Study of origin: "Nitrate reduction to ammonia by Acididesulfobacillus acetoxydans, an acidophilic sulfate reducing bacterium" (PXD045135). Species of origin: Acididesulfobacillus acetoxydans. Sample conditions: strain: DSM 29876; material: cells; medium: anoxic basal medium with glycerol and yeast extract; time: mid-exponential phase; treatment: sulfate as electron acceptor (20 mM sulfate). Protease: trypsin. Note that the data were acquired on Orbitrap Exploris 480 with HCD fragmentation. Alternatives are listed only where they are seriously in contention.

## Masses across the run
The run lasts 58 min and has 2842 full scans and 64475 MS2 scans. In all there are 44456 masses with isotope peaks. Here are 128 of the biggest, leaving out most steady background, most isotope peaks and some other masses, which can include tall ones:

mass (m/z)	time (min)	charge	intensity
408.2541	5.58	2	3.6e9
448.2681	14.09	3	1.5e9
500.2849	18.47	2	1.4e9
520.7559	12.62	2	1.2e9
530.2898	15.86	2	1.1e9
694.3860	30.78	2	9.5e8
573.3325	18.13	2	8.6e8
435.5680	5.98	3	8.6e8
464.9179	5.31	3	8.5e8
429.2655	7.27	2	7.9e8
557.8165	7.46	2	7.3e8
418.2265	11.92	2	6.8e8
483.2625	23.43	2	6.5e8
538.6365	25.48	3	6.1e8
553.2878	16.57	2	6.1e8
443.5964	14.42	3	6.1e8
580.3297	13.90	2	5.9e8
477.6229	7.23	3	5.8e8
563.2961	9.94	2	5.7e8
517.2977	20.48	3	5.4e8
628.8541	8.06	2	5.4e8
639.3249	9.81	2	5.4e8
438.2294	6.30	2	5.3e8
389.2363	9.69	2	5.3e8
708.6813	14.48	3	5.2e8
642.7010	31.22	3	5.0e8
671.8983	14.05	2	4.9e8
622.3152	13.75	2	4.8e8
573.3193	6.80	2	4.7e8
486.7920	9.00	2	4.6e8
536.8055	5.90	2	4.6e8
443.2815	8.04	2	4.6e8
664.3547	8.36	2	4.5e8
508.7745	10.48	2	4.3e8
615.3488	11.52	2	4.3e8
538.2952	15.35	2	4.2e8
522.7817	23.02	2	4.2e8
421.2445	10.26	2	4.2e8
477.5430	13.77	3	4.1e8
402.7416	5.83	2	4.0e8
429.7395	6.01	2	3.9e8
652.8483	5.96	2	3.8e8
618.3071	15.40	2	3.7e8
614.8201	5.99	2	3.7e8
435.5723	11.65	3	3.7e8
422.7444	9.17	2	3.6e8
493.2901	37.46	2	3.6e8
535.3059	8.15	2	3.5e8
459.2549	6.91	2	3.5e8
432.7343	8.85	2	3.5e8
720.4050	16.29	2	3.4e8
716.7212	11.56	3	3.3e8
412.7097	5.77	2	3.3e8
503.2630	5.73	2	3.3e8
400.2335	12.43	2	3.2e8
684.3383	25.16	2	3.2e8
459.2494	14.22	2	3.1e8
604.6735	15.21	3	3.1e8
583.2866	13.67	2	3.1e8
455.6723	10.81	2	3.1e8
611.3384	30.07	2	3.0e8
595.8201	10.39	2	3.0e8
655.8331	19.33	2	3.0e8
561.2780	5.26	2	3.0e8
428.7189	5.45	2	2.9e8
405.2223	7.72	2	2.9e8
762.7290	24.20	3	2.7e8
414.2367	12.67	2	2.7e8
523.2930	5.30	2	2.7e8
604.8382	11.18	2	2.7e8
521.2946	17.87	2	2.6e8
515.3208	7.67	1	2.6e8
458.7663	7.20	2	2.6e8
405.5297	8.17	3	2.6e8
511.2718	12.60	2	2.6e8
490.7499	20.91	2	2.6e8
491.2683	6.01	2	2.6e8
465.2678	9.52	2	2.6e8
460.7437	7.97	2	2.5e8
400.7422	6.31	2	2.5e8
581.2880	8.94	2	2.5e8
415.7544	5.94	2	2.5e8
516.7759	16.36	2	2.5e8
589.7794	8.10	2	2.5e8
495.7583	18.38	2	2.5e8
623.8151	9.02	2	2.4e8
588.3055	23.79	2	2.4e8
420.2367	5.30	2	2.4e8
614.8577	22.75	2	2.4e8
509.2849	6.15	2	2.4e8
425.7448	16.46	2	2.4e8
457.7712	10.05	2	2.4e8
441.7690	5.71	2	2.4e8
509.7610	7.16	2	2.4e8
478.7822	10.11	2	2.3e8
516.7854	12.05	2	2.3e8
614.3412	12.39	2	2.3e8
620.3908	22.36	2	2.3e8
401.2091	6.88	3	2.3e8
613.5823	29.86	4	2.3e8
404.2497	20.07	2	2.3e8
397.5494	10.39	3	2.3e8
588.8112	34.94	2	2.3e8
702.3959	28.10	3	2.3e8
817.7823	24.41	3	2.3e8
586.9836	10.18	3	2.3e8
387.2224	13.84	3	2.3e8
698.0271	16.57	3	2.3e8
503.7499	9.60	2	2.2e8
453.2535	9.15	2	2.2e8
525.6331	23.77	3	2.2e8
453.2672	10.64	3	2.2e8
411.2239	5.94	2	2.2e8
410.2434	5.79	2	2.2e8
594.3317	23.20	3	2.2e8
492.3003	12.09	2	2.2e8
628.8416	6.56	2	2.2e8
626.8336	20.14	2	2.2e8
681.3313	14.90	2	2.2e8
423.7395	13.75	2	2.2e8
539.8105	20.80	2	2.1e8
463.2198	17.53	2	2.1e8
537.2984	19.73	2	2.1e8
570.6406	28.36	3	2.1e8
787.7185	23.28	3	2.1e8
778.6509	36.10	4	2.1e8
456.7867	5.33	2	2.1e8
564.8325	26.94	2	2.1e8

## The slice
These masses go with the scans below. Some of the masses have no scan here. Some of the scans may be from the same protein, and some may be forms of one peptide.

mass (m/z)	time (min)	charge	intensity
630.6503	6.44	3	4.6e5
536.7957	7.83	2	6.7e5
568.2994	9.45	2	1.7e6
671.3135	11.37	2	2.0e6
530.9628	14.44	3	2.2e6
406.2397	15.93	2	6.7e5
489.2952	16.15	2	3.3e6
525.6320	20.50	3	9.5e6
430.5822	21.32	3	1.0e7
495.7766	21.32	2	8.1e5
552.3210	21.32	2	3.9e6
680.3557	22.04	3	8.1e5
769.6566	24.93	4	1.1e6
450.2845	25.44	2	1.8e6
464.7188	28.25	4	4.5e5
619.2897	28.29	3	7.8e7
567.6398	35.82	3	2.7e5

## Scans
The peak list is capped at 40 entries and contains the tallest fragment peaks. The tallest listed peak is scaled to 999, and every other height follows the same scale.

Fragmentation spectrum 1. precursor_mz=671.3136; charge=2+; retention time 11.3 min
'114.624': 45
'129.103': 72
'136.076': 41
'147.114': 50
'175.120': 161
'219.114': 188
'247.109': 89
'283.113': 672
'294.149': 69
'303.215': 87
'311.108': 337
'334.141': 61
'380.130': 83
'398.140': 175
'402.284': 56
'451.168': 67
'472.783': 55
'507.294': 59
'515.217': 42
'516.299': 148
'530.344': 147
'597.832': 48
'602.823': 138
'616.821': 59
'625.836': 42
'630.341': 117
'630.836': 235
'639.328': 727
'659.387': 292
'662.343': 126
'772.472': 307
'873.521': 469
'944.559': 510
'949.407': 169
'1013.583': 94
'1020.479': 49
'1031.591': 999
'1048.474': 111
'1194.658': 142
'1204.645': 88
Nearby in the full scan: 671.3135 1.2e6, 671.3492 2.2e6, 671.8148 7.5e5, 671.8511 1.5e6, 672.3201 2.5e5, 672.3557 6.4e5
Match: RQDDFASEVM(ox)K [90%]
Fragment matches:
147.114 → y(1)
294.149 → y(2)
515.217 → b(4)
949.407 → b(8)
1048.474 → b(9)
129.103 → y(1)-H2O
1020.479 → a(9)
Likely interfering peptide: M(ox)YSATLEQVKR, 2+, precursor 671.35. Ions: y(1) 175.120, y(2) 303.215, b(2) 311.108, b(3) 398.140, y(3) 402.284, y(4) 530.344, y(5) 659.387, y(6) 772.472, y(7) 873.521, y(8) 944.559, y(9) 1031.591, y(10) 1194.658

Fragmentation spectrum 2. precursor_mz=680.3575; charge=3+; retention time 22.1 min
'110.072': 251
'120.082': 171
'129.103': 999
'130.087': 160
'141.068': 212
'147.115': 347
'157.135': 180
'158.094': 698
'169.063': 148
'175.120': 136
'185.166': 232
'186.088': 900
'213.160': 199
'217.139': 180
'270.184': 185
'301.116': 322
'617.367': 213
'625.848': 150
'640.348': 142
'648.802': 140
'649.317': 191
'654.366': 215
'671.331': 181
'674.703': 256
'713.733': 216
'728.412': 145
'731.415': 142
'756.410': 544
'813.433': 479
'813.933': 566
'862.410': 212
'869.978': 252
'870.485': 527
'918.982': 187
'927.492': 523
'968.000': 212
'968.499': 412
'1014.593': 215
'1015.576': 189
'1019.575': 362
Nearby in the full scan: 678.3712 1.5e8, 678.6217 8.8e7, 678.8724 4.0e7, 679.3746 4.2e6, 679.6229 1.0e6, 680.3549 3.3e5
Match: NADLNGFGHVHFLGGKVEK [99%]
Fragment matches:
147.115 → y(1)
617.367 → y(6)
1014.593 → y(9)
625.848 → y(11)²⁺
654.366 → y(12)²⁺
756.410 → y(14)²⁺
813.433 → y(15)²⁺
869.978 → y(16)²⁺
927.492 → y(17)²⁺
186.088 → b(2)
301.116 → b(3)
129.103 → y(1)-H2O
130.087 → y(1)-NH3
918.982 → y(17)-NH3²⁺
169.063 → b(2)-NH3
158.094 → a(2)
110.072 → imm H
120.082 → imm F
813.933 → y(15)²⁺ 13C

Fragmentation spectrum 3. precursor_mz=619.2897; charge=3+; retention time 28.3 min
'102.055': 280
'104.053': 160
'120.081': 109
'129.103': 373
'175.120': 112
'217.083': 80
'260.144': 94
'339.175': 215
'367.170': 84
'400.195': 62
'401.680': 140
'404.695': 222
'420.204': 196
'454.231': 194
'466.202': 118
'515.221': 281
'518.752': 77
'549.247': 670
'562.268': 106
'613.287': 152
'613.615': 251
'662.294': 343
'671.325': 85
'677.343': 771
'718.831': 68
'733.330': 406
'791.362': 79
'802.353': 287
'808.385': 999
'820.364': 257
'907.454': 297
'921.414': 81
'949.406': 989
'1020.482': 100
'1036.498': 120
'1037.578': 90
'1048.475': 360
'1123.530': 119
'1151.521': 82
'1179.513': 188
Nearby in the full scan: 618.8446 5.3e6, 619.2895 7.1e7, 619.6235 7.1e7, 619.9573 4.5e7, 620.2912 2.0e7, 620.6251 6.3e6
Relative to scan 1, this peptide measures about 514.23 Da heavier. Recurring here: that scan's b(4), b(8) and b(9). Moved by the same mass: scan 1's y(2) to 808.385 (y(6) here).
Match: RQDDFASEVMKEMNR [99%]
Fragment matches:
175.120 → y(1)
420.204 → y(3)
549.247 → y(4)
677.343 → y(5)
339.175 → y(5)²⁺
808.385 → y(6)
404.695 → y(6)²⁺
907.454 → y(7)
454.231 → y(7)²⁺
1036.498 → y(8)
518.752 → y(8)²⁺
1123.530 → y(9)
562.268 → y(9)²⁺
671.325 → y(11)²⁺
400.195 → b(3)
515.221 → b(4)
662.294 → b(5)
733.330 → b(6)
367.170 → b(6)²⁺
820.364 → b(7)
949.406 → b(8)
1048.475 → b(9)
1179.513 → b(10)
718.831 → b(12)²⁺
791.362 → y(6)-NH3
802.353 → b(7)-H2O
401.680 → b(7)-H2O²⁺
466.202 → b(8)-H2O²⁺
921.414 → a(8)
1020.482 → a(9)
1151.521 → a(10)
613.287 → precursor-H2O³⁺
613.615 → precursor-NH3³⁺
217.083 → internal SE
260.144 → internal MK
102.055 → imm E
104.053 → imm M
120.081 → imm F

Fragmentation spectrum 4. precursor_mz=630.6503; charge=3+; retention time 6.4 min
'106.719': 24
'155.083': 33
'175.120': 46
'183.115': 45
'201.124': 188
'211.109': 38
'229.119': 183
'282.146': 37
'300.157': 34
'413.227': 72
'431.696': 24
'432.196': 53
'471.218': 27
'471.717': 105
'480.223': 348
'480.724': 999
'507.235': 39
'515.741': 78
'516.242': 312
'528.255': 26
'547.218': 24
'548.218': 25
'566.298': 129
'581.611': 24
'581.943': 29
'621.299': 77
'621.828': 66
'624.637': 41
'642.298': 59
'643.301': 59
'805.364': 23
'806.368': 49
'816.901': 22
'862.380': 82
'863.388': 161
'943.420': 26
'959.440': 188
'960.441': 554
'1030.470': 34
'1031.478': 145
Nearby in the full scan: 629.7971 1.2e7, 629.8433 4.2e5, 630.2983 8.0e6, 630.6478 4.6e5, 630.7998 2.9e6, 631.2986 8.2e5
Match: KETQQEAARDETGASIR [50%]
Fragment matches:
175.120 → y(1)
816.901 → y(15)²⁺
624.637 → precursor-H2O³⁺
Likely interfering peptide: EVAPGYNDHTR, 2+, precursor 629.80. Ions: b(2) 229.119, b(3) 300.157, y(3) 413.227, y(4) 528.255, y(5) 642.298, y(6) 805.364, y(7) 862.380, y(8) 959.440, y(9) 1030.470

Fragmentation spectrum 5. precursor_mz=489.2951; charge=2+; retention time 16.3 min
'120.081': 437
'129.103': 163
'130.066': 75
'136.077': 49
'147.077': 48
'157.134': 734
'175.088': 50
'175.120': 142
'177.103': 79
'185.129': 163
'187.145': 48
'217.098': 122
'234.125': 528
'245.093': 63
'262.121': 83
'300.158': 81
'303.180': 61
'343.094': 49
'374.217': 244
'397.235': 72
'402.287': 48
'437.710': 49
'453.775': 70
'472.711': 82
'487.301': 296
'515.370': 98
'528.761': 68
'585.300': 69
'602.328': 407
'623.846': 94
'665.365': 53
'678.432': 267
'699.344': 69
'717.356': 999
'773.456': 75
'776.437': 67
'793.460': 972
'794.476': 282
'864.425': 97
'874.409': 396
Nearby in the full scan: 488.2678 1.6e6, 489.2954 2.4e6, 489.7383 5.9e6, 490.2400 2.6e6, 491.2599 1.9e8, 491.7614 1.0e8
Match: AIDYLRVK [99%]
Fragment matches:
402.287 → y(3)
515.370 → y(4)
678.432 → y(5)
793.460 → y(6)
397.235 → y(6)²⁺
453.775 → y(7)²⁺
185.129 → b(2)
300.158 → b(3)
129.103 → y(1)-H2O
776.437 → y(6)-NH3
157.134 → a(2)
136.077 → imm Y

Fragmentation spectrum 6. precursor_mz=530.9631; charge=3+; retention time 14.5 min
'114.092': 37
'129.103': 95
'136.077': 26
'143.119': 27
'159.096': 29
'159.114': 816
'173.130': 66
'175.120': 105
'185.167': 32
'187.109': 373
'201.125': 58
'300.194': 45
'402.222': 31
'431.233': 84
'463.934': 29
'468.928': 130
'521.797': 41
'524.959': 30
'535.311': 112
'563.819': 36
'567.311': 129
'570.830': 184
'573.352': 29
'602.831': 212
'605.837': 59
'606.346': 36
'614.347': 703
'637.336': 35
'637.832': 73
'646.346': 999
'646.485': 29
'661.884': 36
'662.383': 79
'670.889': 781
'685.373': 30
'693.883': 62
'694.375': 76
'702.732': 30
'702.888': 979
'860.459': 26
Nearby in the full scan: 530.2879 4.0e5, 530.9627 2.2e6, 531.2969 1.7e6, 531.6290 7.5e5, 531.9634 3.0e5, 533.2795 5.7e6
Match: SVISAGM(ox)VKELRER [90%]
Fragment matches:
175.120 → y(1)
573.352 → y(4)
567.311 → y(9)²⁺
602.831 → y(10)²⁺
646.346 → y(11)²⁺
431.233 → y(11)³⁺
702.888 → y(12)²⁺
468.928 → y(12)³⁺
187.109 → b(2)
300.194 → b(3)
685.373 → y(5)-NH3
535.311 → y(9)-CH4SO²⁺
570.830 → y(10)-CH4SO²⁺
614.347 → y(11)-CH4SO²⁺
637.336 → y(11)-H2O²⁺
637.832 → y(11)-NH3²⁺
670.889 → y(12)-CH4SO²⁺
693.883 → y(12)-H2O²⁺
694.375 → y(12)-NH3²⁺
159.114 → a(2)
524.959 → precursor-H2O³⁺
173.130 → internal IS-CO
201.125 → internal IS

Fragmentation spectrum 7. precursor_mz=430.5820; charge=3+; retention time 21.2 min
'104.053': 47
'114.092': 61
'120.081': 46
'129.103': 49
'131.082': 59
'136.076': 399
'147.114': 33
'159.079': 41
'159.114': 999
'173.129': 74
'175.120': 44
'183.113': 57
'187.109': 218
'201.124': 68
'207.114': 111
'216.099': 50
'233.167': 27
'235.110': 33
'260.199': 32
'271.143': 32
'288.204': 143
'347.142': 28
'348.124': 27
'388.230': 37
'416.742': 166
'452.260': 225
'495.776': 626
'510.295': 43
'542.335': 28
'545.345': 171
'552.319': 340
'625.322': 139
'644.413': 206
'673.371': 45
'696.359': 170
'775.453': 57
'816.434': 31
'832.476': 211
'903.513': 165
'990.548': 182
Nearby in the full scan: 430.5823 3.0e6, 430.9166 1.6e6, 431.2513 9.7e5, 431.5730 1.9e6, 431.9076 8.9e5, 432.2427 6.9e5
Relative to scan 6, the neutral mass is about 301.14 Da lighter. Shared peaks include that scan's b(2) and y(1). Moved by the same mass, divided by the ion's charge: that scan's y(9)²⁺ to 416.742 (y(7)²⁺ here), y(10)²⁺ to 452.260 (y(8)²⁺ here), y(11)²⁺ to 495.776 (y(9)²⁺ here), y(12)²⁺ to 552.319 (y(10)²⁺ here).
Match: SVISAGMVKELR [99%]
Fragment matches:
175.120 → y(1)
288.204 → y(2)
545.345 → y(4)
644.413 → y(5)
775.453 → y(6)
388.230 → y(6)²⁺
832.476 → y(7)
416.742 → y(7)²⁺
903.513 → y(8)
452.260 → y(8)²⁺
990.548 → y(9)
495.776 → y(9)²⁺
552.319 → y(10)²⁺
187.109 → b(2)
159.114 → a(2)
173.129 → internal IS-CO
183.113 → internal IS-H2O
201.124 → internal IS
216.099 → internal SAG
347.142 → internal SAGM
104.053 → imm M

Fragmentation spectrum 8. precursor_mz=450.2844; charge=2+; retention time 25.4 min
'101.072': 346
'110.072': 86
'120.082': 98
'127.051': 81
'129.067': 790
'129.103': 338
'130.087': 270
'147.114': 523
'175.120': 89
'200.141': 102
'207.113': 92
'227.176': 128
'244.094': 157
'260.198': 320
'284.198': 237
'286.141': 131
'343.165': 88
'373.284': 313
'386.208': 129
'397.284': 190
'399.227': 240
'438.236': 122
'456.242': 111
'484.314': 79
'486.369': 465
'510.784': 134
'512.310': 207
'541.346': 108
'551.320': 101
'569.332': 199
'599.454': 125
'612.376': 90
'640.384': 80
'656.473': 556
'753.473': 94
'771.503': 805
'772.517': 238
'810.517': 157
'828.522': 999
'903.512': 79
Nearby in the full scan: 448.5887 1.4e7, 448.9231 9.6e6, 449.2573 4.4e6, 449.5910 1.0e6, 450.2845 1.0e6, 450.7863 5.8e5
Match: AGDGLLLIK [99%]
Fragment matches:
147.114 → y(1)
260.198 → y(2)
373.284 → y(3)
486.369 → y(4)
599.454 → y(5)
656.473 → y(6)
771.503 → y(7)
828.522 → y(8)
129.067 → b(2)
244.094 → b(3)
129.103 → y(1)-H2O
130.087 → y(1)-NH3
810.517 → y(8)-H2O
101.072 → a(2)
227.176 → internal LL
284.198 → internal GLL
286.141 → internal DGL
343.165 → internal GDGL
397.284 → internal GLLL
399.227 → internal DGLL

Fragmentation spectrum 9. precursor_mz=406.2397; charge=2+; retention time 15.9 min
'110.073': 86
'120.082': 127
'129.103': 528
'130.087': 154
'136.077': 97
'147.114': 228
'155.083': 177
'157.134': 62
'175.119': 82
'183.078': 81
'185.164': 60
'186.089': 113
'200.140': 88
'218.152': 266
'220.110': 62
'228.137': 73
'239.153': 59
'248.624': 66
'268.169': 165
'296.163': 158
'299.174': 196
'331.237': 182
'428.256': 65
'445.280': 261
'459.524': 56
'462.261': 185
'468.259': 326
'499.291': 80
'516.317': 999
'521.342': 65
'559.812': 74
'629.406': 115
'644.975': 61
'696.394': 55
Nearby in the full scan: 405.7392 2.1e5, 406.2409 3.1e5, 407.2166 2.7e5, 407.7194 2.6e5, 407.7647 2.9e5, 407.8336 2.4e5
Match: (pyro)-QALLEVR [85%]
Fragment matches:
175.119 → y(1)
516.317 → y(4)
629.406 → y(5)
183.078 → b(2)
296.163 → b(3)
499.291 → y(4)-NH3
155.083 → a(2)
268.169 → a(3)

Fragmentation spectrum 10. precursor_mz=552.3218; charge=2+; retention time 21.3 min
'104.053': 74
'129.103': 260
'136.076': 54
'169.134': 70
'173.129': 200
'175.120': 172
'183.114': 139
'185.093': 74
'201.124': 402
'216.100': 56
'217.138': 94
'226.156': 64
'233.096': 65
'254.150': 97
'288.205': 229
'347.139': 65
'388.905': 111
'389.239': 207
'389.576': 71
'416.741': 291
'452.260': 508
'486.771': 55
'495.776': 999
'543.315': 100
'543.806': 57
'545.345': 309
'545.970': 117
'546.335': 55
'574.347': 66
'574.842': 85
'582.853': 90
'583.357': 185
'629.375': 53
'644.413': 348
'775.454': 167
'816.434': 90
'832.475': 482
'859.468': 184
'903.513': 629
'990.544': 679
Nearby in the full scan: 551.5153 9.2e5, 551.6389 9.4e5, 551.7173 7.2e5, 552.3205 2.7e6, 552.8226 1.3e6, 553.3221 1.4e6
Compared with scan 7, this peptide measures about 186.10 Da lighter. The two peak together, so the shorter may have broken off the longer in the ion source. Shared peaks include that scan's y(5), y(6), y(7), y(7)²⁺, y(8), y(8)²⁺, y(9) and y(9)²⁺.
Match: ISAGMVKELR [99%]
Fragment matches:
175.120 → y(1)
288.205 → y(2)
545.345 → y(4)
644.413 → y(5)
775.454 → y(6)
832.475 → y(7)
416.741 → y(7)²⁺
903.513 → y(8)
452.260 → y(8)²⁺
990.544 → y(9)
495.776 → y(9)²⁺
201.124 → b(2)
816.434 → b(8)
486.771 → y(9)-H2O²⁺
183.114 → b(2)-H2O
254.150 → b(3)-H2O
173.129 → a(2)
543.315 → precursor-H2O²⁺
543.806 → precursor-NH3²⁺
216.100 → internal SAG
347.139 → internal SAGM
104.053 → imm M

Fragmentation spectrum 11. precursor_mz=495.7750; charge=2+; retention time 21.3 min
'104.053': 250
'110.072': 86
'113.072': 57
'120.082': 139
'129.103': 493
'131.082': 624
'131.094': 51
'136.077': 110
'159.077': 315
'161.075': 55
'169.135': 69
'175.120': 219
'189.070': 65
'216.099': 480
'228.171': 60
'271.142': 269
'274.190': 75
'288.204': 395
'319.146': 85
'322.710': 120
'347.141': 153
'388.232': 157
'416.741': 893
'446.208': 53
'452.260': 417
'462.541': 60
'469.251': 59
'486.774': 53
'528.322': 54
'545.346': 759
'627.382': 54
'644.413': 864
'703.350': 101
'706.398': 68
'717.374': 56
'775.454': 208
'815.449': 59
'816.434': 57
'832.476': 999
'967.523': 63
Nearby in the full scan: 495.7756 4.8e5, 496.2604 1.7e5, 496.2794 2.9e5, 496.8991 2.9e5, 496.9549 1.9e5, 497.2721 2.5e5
Relative to scan 10, the neutral mass is about 113.09 Da lighter. The two peak together, so the shorter may have broken off the longer in the ion source. The peaks in common include scan 10's y(1), y(2), y(4), y(5), y(6), y(7), y(7)²⁺ and y(8)²⁺. Shifted by that mass: that scan's b(8) to 703.350 (b(7) here).
Match: SAGMVKELR [99%]
Fragment matches:
175.120 → y(1)
288.204 → y(2)
545.346 → y(4)
644.413 → y(5)
322.710 → y(5)²⁺
775.454 → y(6)
388.232 → y(6)²⁺
832.476 → y(7)
416.741 → y(7)²⁺
452.260 → y(8)²⁺
159.077 → b(2)
216.099 → b(3)
347.141 → b(4)
446.208 → b(5)
703.350 → b(7)
816.434 → b(8)
528.322 → y(4)-NH3
627.382 → y(5)-NH3
815.449 → y(7)-NH3
131.082 → a(2)
319.146 → a(4)
486.774 → precursor-H2O²⁺
161.075 → internal GM-CO
189.070 → internal GM
228.171 → internal VK
104.053 → imm M

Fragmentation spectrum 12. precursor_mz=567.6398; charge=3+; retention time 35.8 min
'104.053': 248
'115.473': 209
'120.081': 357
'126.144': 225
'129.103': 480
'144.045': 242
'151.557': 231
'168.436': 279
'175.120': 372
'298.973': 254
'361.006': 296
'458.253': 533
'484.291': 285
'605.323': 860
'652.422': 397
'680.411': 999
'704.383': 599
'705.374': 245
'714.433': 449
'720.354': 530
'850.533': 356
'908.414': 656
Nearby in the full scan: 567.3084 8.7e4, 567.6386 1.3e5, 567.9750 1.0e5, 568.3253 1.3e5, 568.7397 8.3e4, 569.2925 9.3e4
Match: VRVEPVLGMDFPWR [99%]
Fragment matches:
175.120 → y(1)
458.253 → y(3)
605.323 → y(4)
720.354 → y(5)
908.414 → y(7)
484.291 → b(4)
680.411 → b(6)
120.081 → b(2)-NH3²⁺
652.422 → a(6)
104.053 → imm M

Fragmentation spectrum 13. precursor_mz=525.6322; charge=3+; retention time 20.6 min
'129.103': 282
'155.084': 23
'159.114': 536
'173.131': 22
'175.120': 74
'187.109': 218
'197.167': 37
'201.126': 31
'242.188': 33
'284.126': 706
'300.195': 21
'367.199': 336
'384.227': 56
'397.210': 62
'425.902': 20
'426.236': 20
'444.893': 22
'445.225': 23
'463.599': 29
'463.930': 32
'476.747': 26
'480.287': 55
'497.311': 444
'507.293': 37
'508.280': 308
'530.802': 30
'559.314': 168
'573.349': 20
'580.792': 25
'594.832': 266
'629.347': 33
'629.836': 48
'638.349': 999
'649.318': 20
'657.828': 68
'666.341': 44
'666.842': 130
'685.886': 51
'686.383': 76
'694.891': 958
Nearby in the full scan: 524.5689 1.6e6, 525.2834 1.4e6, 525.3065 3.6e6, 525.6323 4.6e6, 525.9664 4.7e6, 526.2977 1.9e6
Against scan 6, the neutral mass is about 15.99 Da lighter. Recurring here: that scan's b(2), b(3), y(1) and y(4). Shifted by that mass, divided by the ion's charge: scan 6's y(9)²⁺ to 559.314, y(10)²⁺ to 594.832, y(11)²⁺ to 638.349, y(11)³⁺ to 425.902, y(12)²⁺ to 694.891.
Match: SVISAGMVKELRER [99%]
Fragment matches:
175.120 → y(1)
573.349 → y(4)
530.802 → y(8)²⁺
559.314 → y(9)²⁺
594.832 → y(10)²⁺
638.349 → y(11)²⁺
425.902 → y(11)³⁺
694.891 → y(12)²⁺
463.599 → y(12)³⁺
187.109 → b(2)
300.195 → b(3)
629.347 → y(11)-H2O²⁺
629.836 → y(11)-NH3²⁺
685.886 → y(12)-H2O²⁺
686.383 → y(12)-NH3²⁺
159.114 → a(2)
173.131 → internal IS-CO
201.126 → internal IS
426.236 → y(11)³⁺ 13C
463.930 → y(12)³⁺ 13C

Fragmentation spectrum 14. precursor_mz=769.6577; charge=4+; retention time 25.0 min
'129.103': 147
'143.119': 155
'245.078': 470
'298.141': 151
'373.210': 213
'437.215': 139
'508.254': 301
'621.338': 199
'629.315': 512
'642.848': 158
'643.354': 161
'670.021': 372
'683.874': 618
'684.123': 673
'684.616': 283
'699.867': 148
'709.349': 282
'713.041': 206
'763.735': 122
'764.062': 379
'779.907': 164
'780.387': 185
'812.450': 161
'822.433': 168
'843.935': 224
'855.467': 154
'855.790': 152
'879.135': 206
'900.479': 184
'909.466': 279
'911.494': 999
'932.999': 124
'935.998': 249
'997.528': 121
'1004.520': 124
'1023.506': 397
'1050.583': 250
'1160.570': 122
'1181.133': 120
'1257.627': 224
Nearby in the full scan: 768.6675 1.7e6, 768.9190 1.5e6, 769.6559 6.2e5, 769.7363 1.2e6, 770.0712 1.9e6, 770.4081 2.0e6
Match: EDVPAEVLQHNKDIFRAQALNEGKPEK [60%]
Fragment matches:
373.210 → y(3)
812.450 → y(21)³⁺
855.467 → y(22)³⁺
879.135 → y(23)³⁺
911.494 → y(24)³⁺
683.874 → y(24)⁴⁺
245.078 → b(2)
129.103 → y(1)-H2O
298.141 → internal PAE
684.123 → y(24)⁴⁺ 13C
Likely interfering peptide: AVEHAIKGMLPHNSLGAQMFR, 3+, precursor 769.74. Ions: b(4) 437.215, b(5) 508.254, b(6) 621.338, y(6) 709.349, y(7) 822.433, y(8) 909.466, y(9) 1023.506, b(10) 1050.583, y(10) 1160.570, y(11) 1257.627

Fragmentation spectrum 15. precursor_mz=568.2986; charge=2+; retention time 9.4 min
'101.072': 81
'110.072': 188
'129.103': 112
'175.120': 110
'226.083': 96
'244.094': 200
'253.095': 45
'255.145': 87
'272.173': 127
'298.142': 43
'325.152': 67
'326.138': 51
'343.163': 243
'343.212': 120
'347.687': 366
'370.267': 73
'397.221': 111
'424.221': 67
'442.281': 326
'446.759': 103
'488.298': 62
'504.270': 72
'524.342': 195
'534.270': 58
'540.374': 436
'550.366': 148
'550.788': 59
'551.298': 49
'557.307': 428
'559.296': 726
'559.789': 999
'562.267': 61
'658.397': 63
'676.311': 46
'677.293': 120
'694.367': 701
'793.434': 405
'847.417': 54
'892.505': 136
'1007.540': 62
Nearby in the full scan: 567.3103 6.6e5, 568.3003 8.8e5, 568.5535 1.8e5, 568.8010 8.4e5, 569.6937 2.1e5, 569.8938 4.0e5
Match: QDVVHDVAPR [99%]
Fragment matches:
175.120 → y(1)
272.173 → y(2)
343.212 → y(3)
442.281 → y(4)
557.307 → y(5)
694.367 → y(6)
347.687 → y(6)²⁺
793.434 → y(7)
397.221 → y(7)²⁺
892.505 → y(8)
446.759 → y(8)²⁺
1007.540 → y(9)
504.270 → y(9)²⁺
244.094 → b(2)
343.163 → b(3)
255.145 → y(2)-NH3
226.083 → b(2)-H2O
325.152 → b(3)-H2O
326.138 → b(3)-NH3
424.221 → b(4)-H2O
562.267 → b(5)-NH3
676.311 → b(6)-H2O
677.293 → b(6)-NH3
101.072 → a(1)
559.296 → precursor-H2O²⁺
559.789 → precursor-NH3²⁺
253.095 → internal HD
110.072 → imm H

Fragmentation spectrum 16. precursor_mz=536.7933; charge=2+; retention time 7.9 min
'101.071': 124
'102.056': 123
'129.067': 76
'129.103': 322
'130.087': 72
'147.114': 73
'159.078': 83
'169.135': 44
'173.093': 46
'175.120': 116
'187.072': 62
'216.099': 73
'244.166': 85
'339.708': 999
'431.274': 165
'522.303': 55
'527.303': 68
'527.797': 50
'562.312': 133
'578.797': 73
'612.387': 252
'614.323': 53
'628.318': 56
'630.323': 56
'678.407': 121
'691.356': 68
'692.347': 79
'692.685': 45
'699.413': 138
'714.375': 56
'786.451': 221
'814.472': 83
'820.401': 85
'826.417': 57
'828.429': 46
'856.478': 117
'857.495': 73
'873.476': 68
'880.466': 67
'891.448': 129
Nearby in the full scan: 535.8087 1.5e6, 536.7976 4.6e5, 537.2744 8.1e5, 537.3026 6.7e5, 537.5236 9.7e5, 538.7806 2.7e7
Match: ASQSSPAAVVR [99%]
Fragment matches:
175.120 → y(1)
612.387 → y(6)
699.413 → y(7)
786.451 → y(8)
159.078 → b(2)
880.466 → b(10)-H2O
101.071 → imm Q

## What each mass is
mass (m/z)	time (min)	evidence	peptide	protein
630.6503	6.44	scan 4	KETQQEAARDETGASIR (uncertain)	23S rRNA (Uracil(1939)-C(5))-methyltransferase RlmD (A0A8S0X6B6), if the peptide is right
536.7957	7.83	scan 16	ASQSSPAAVVR	Sugar isomerase (SIS) (A0A8S0XCB1)
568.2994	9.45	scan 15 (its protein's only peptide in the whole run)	QDVVHDVAPR	ComF operon protein 1 (A0A8S0WVM4) (rests on one peptide)
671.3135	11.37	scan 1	RQDDFASEVM(ox)K	tsf
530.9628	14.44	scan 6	SVISAGM(ox)VKELRER	tsf
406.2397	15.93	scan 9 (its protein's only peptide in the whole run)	(pyro)-QALLEVR	Uncharacterized protein (A0A8S0VYN7) (rests on one peptide)
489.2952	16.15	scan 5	AIDYLRVK	tsf
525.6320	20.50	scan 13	SVISAGMVKELRER	tsf
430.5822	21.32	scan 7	SVISAGMVKELR	tsf
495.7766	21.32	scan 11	SAGMVKELR	tsf
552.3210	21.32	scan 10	ISAGMVKELR	tsf
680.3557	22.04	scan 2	NADLNGFGHVHFLGGKVEK	23S rRNA (Uracil(1939)-C(5))-methyltransferase RlmD (A0A8S0X6B6)
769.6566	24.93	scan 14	EDVPAEVLQHNKDIFRAQALNEGKPEK (uncertain)	tsf, if the peptide is right
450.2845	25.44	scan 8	AGDGLLLIK	23S rRNA (Uracil(1939)-C(5))-methyltransferase RlmD (A0A8S0X6B6)
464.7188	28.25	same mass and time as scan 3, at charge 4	RQDDFASEVMKEMNR	tsf
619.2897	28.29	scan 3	RQDDFASEVMKEMNR	tsf
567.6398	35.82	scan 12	VRVEPVLGMDFPWR	23S rRNA (Uracil(1939)-C(5))-methyltransferase RlmD (A0A8S0X6B6)

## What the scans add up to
- Scans 1, 3, 5, 6, 7, 10, 11 and 13: 7 peptides of Elongation factor Ts (tsf, A0A8S0WQD7). These scans cover residues 2-15, 37-44 and 203-217 of its 217 residues. Scan 14 may belong here too.
- Scans 2, 8 and 12: 3 peptides of 23S rRNA (Uracil(1939)-C(5))-methyltransferase RlmD (DEACI_2851, A0A8S0X6B6). These scans cover residues 302-315, 405-413 and 534-552 of its 638 residues. Scan 4 may belong here too.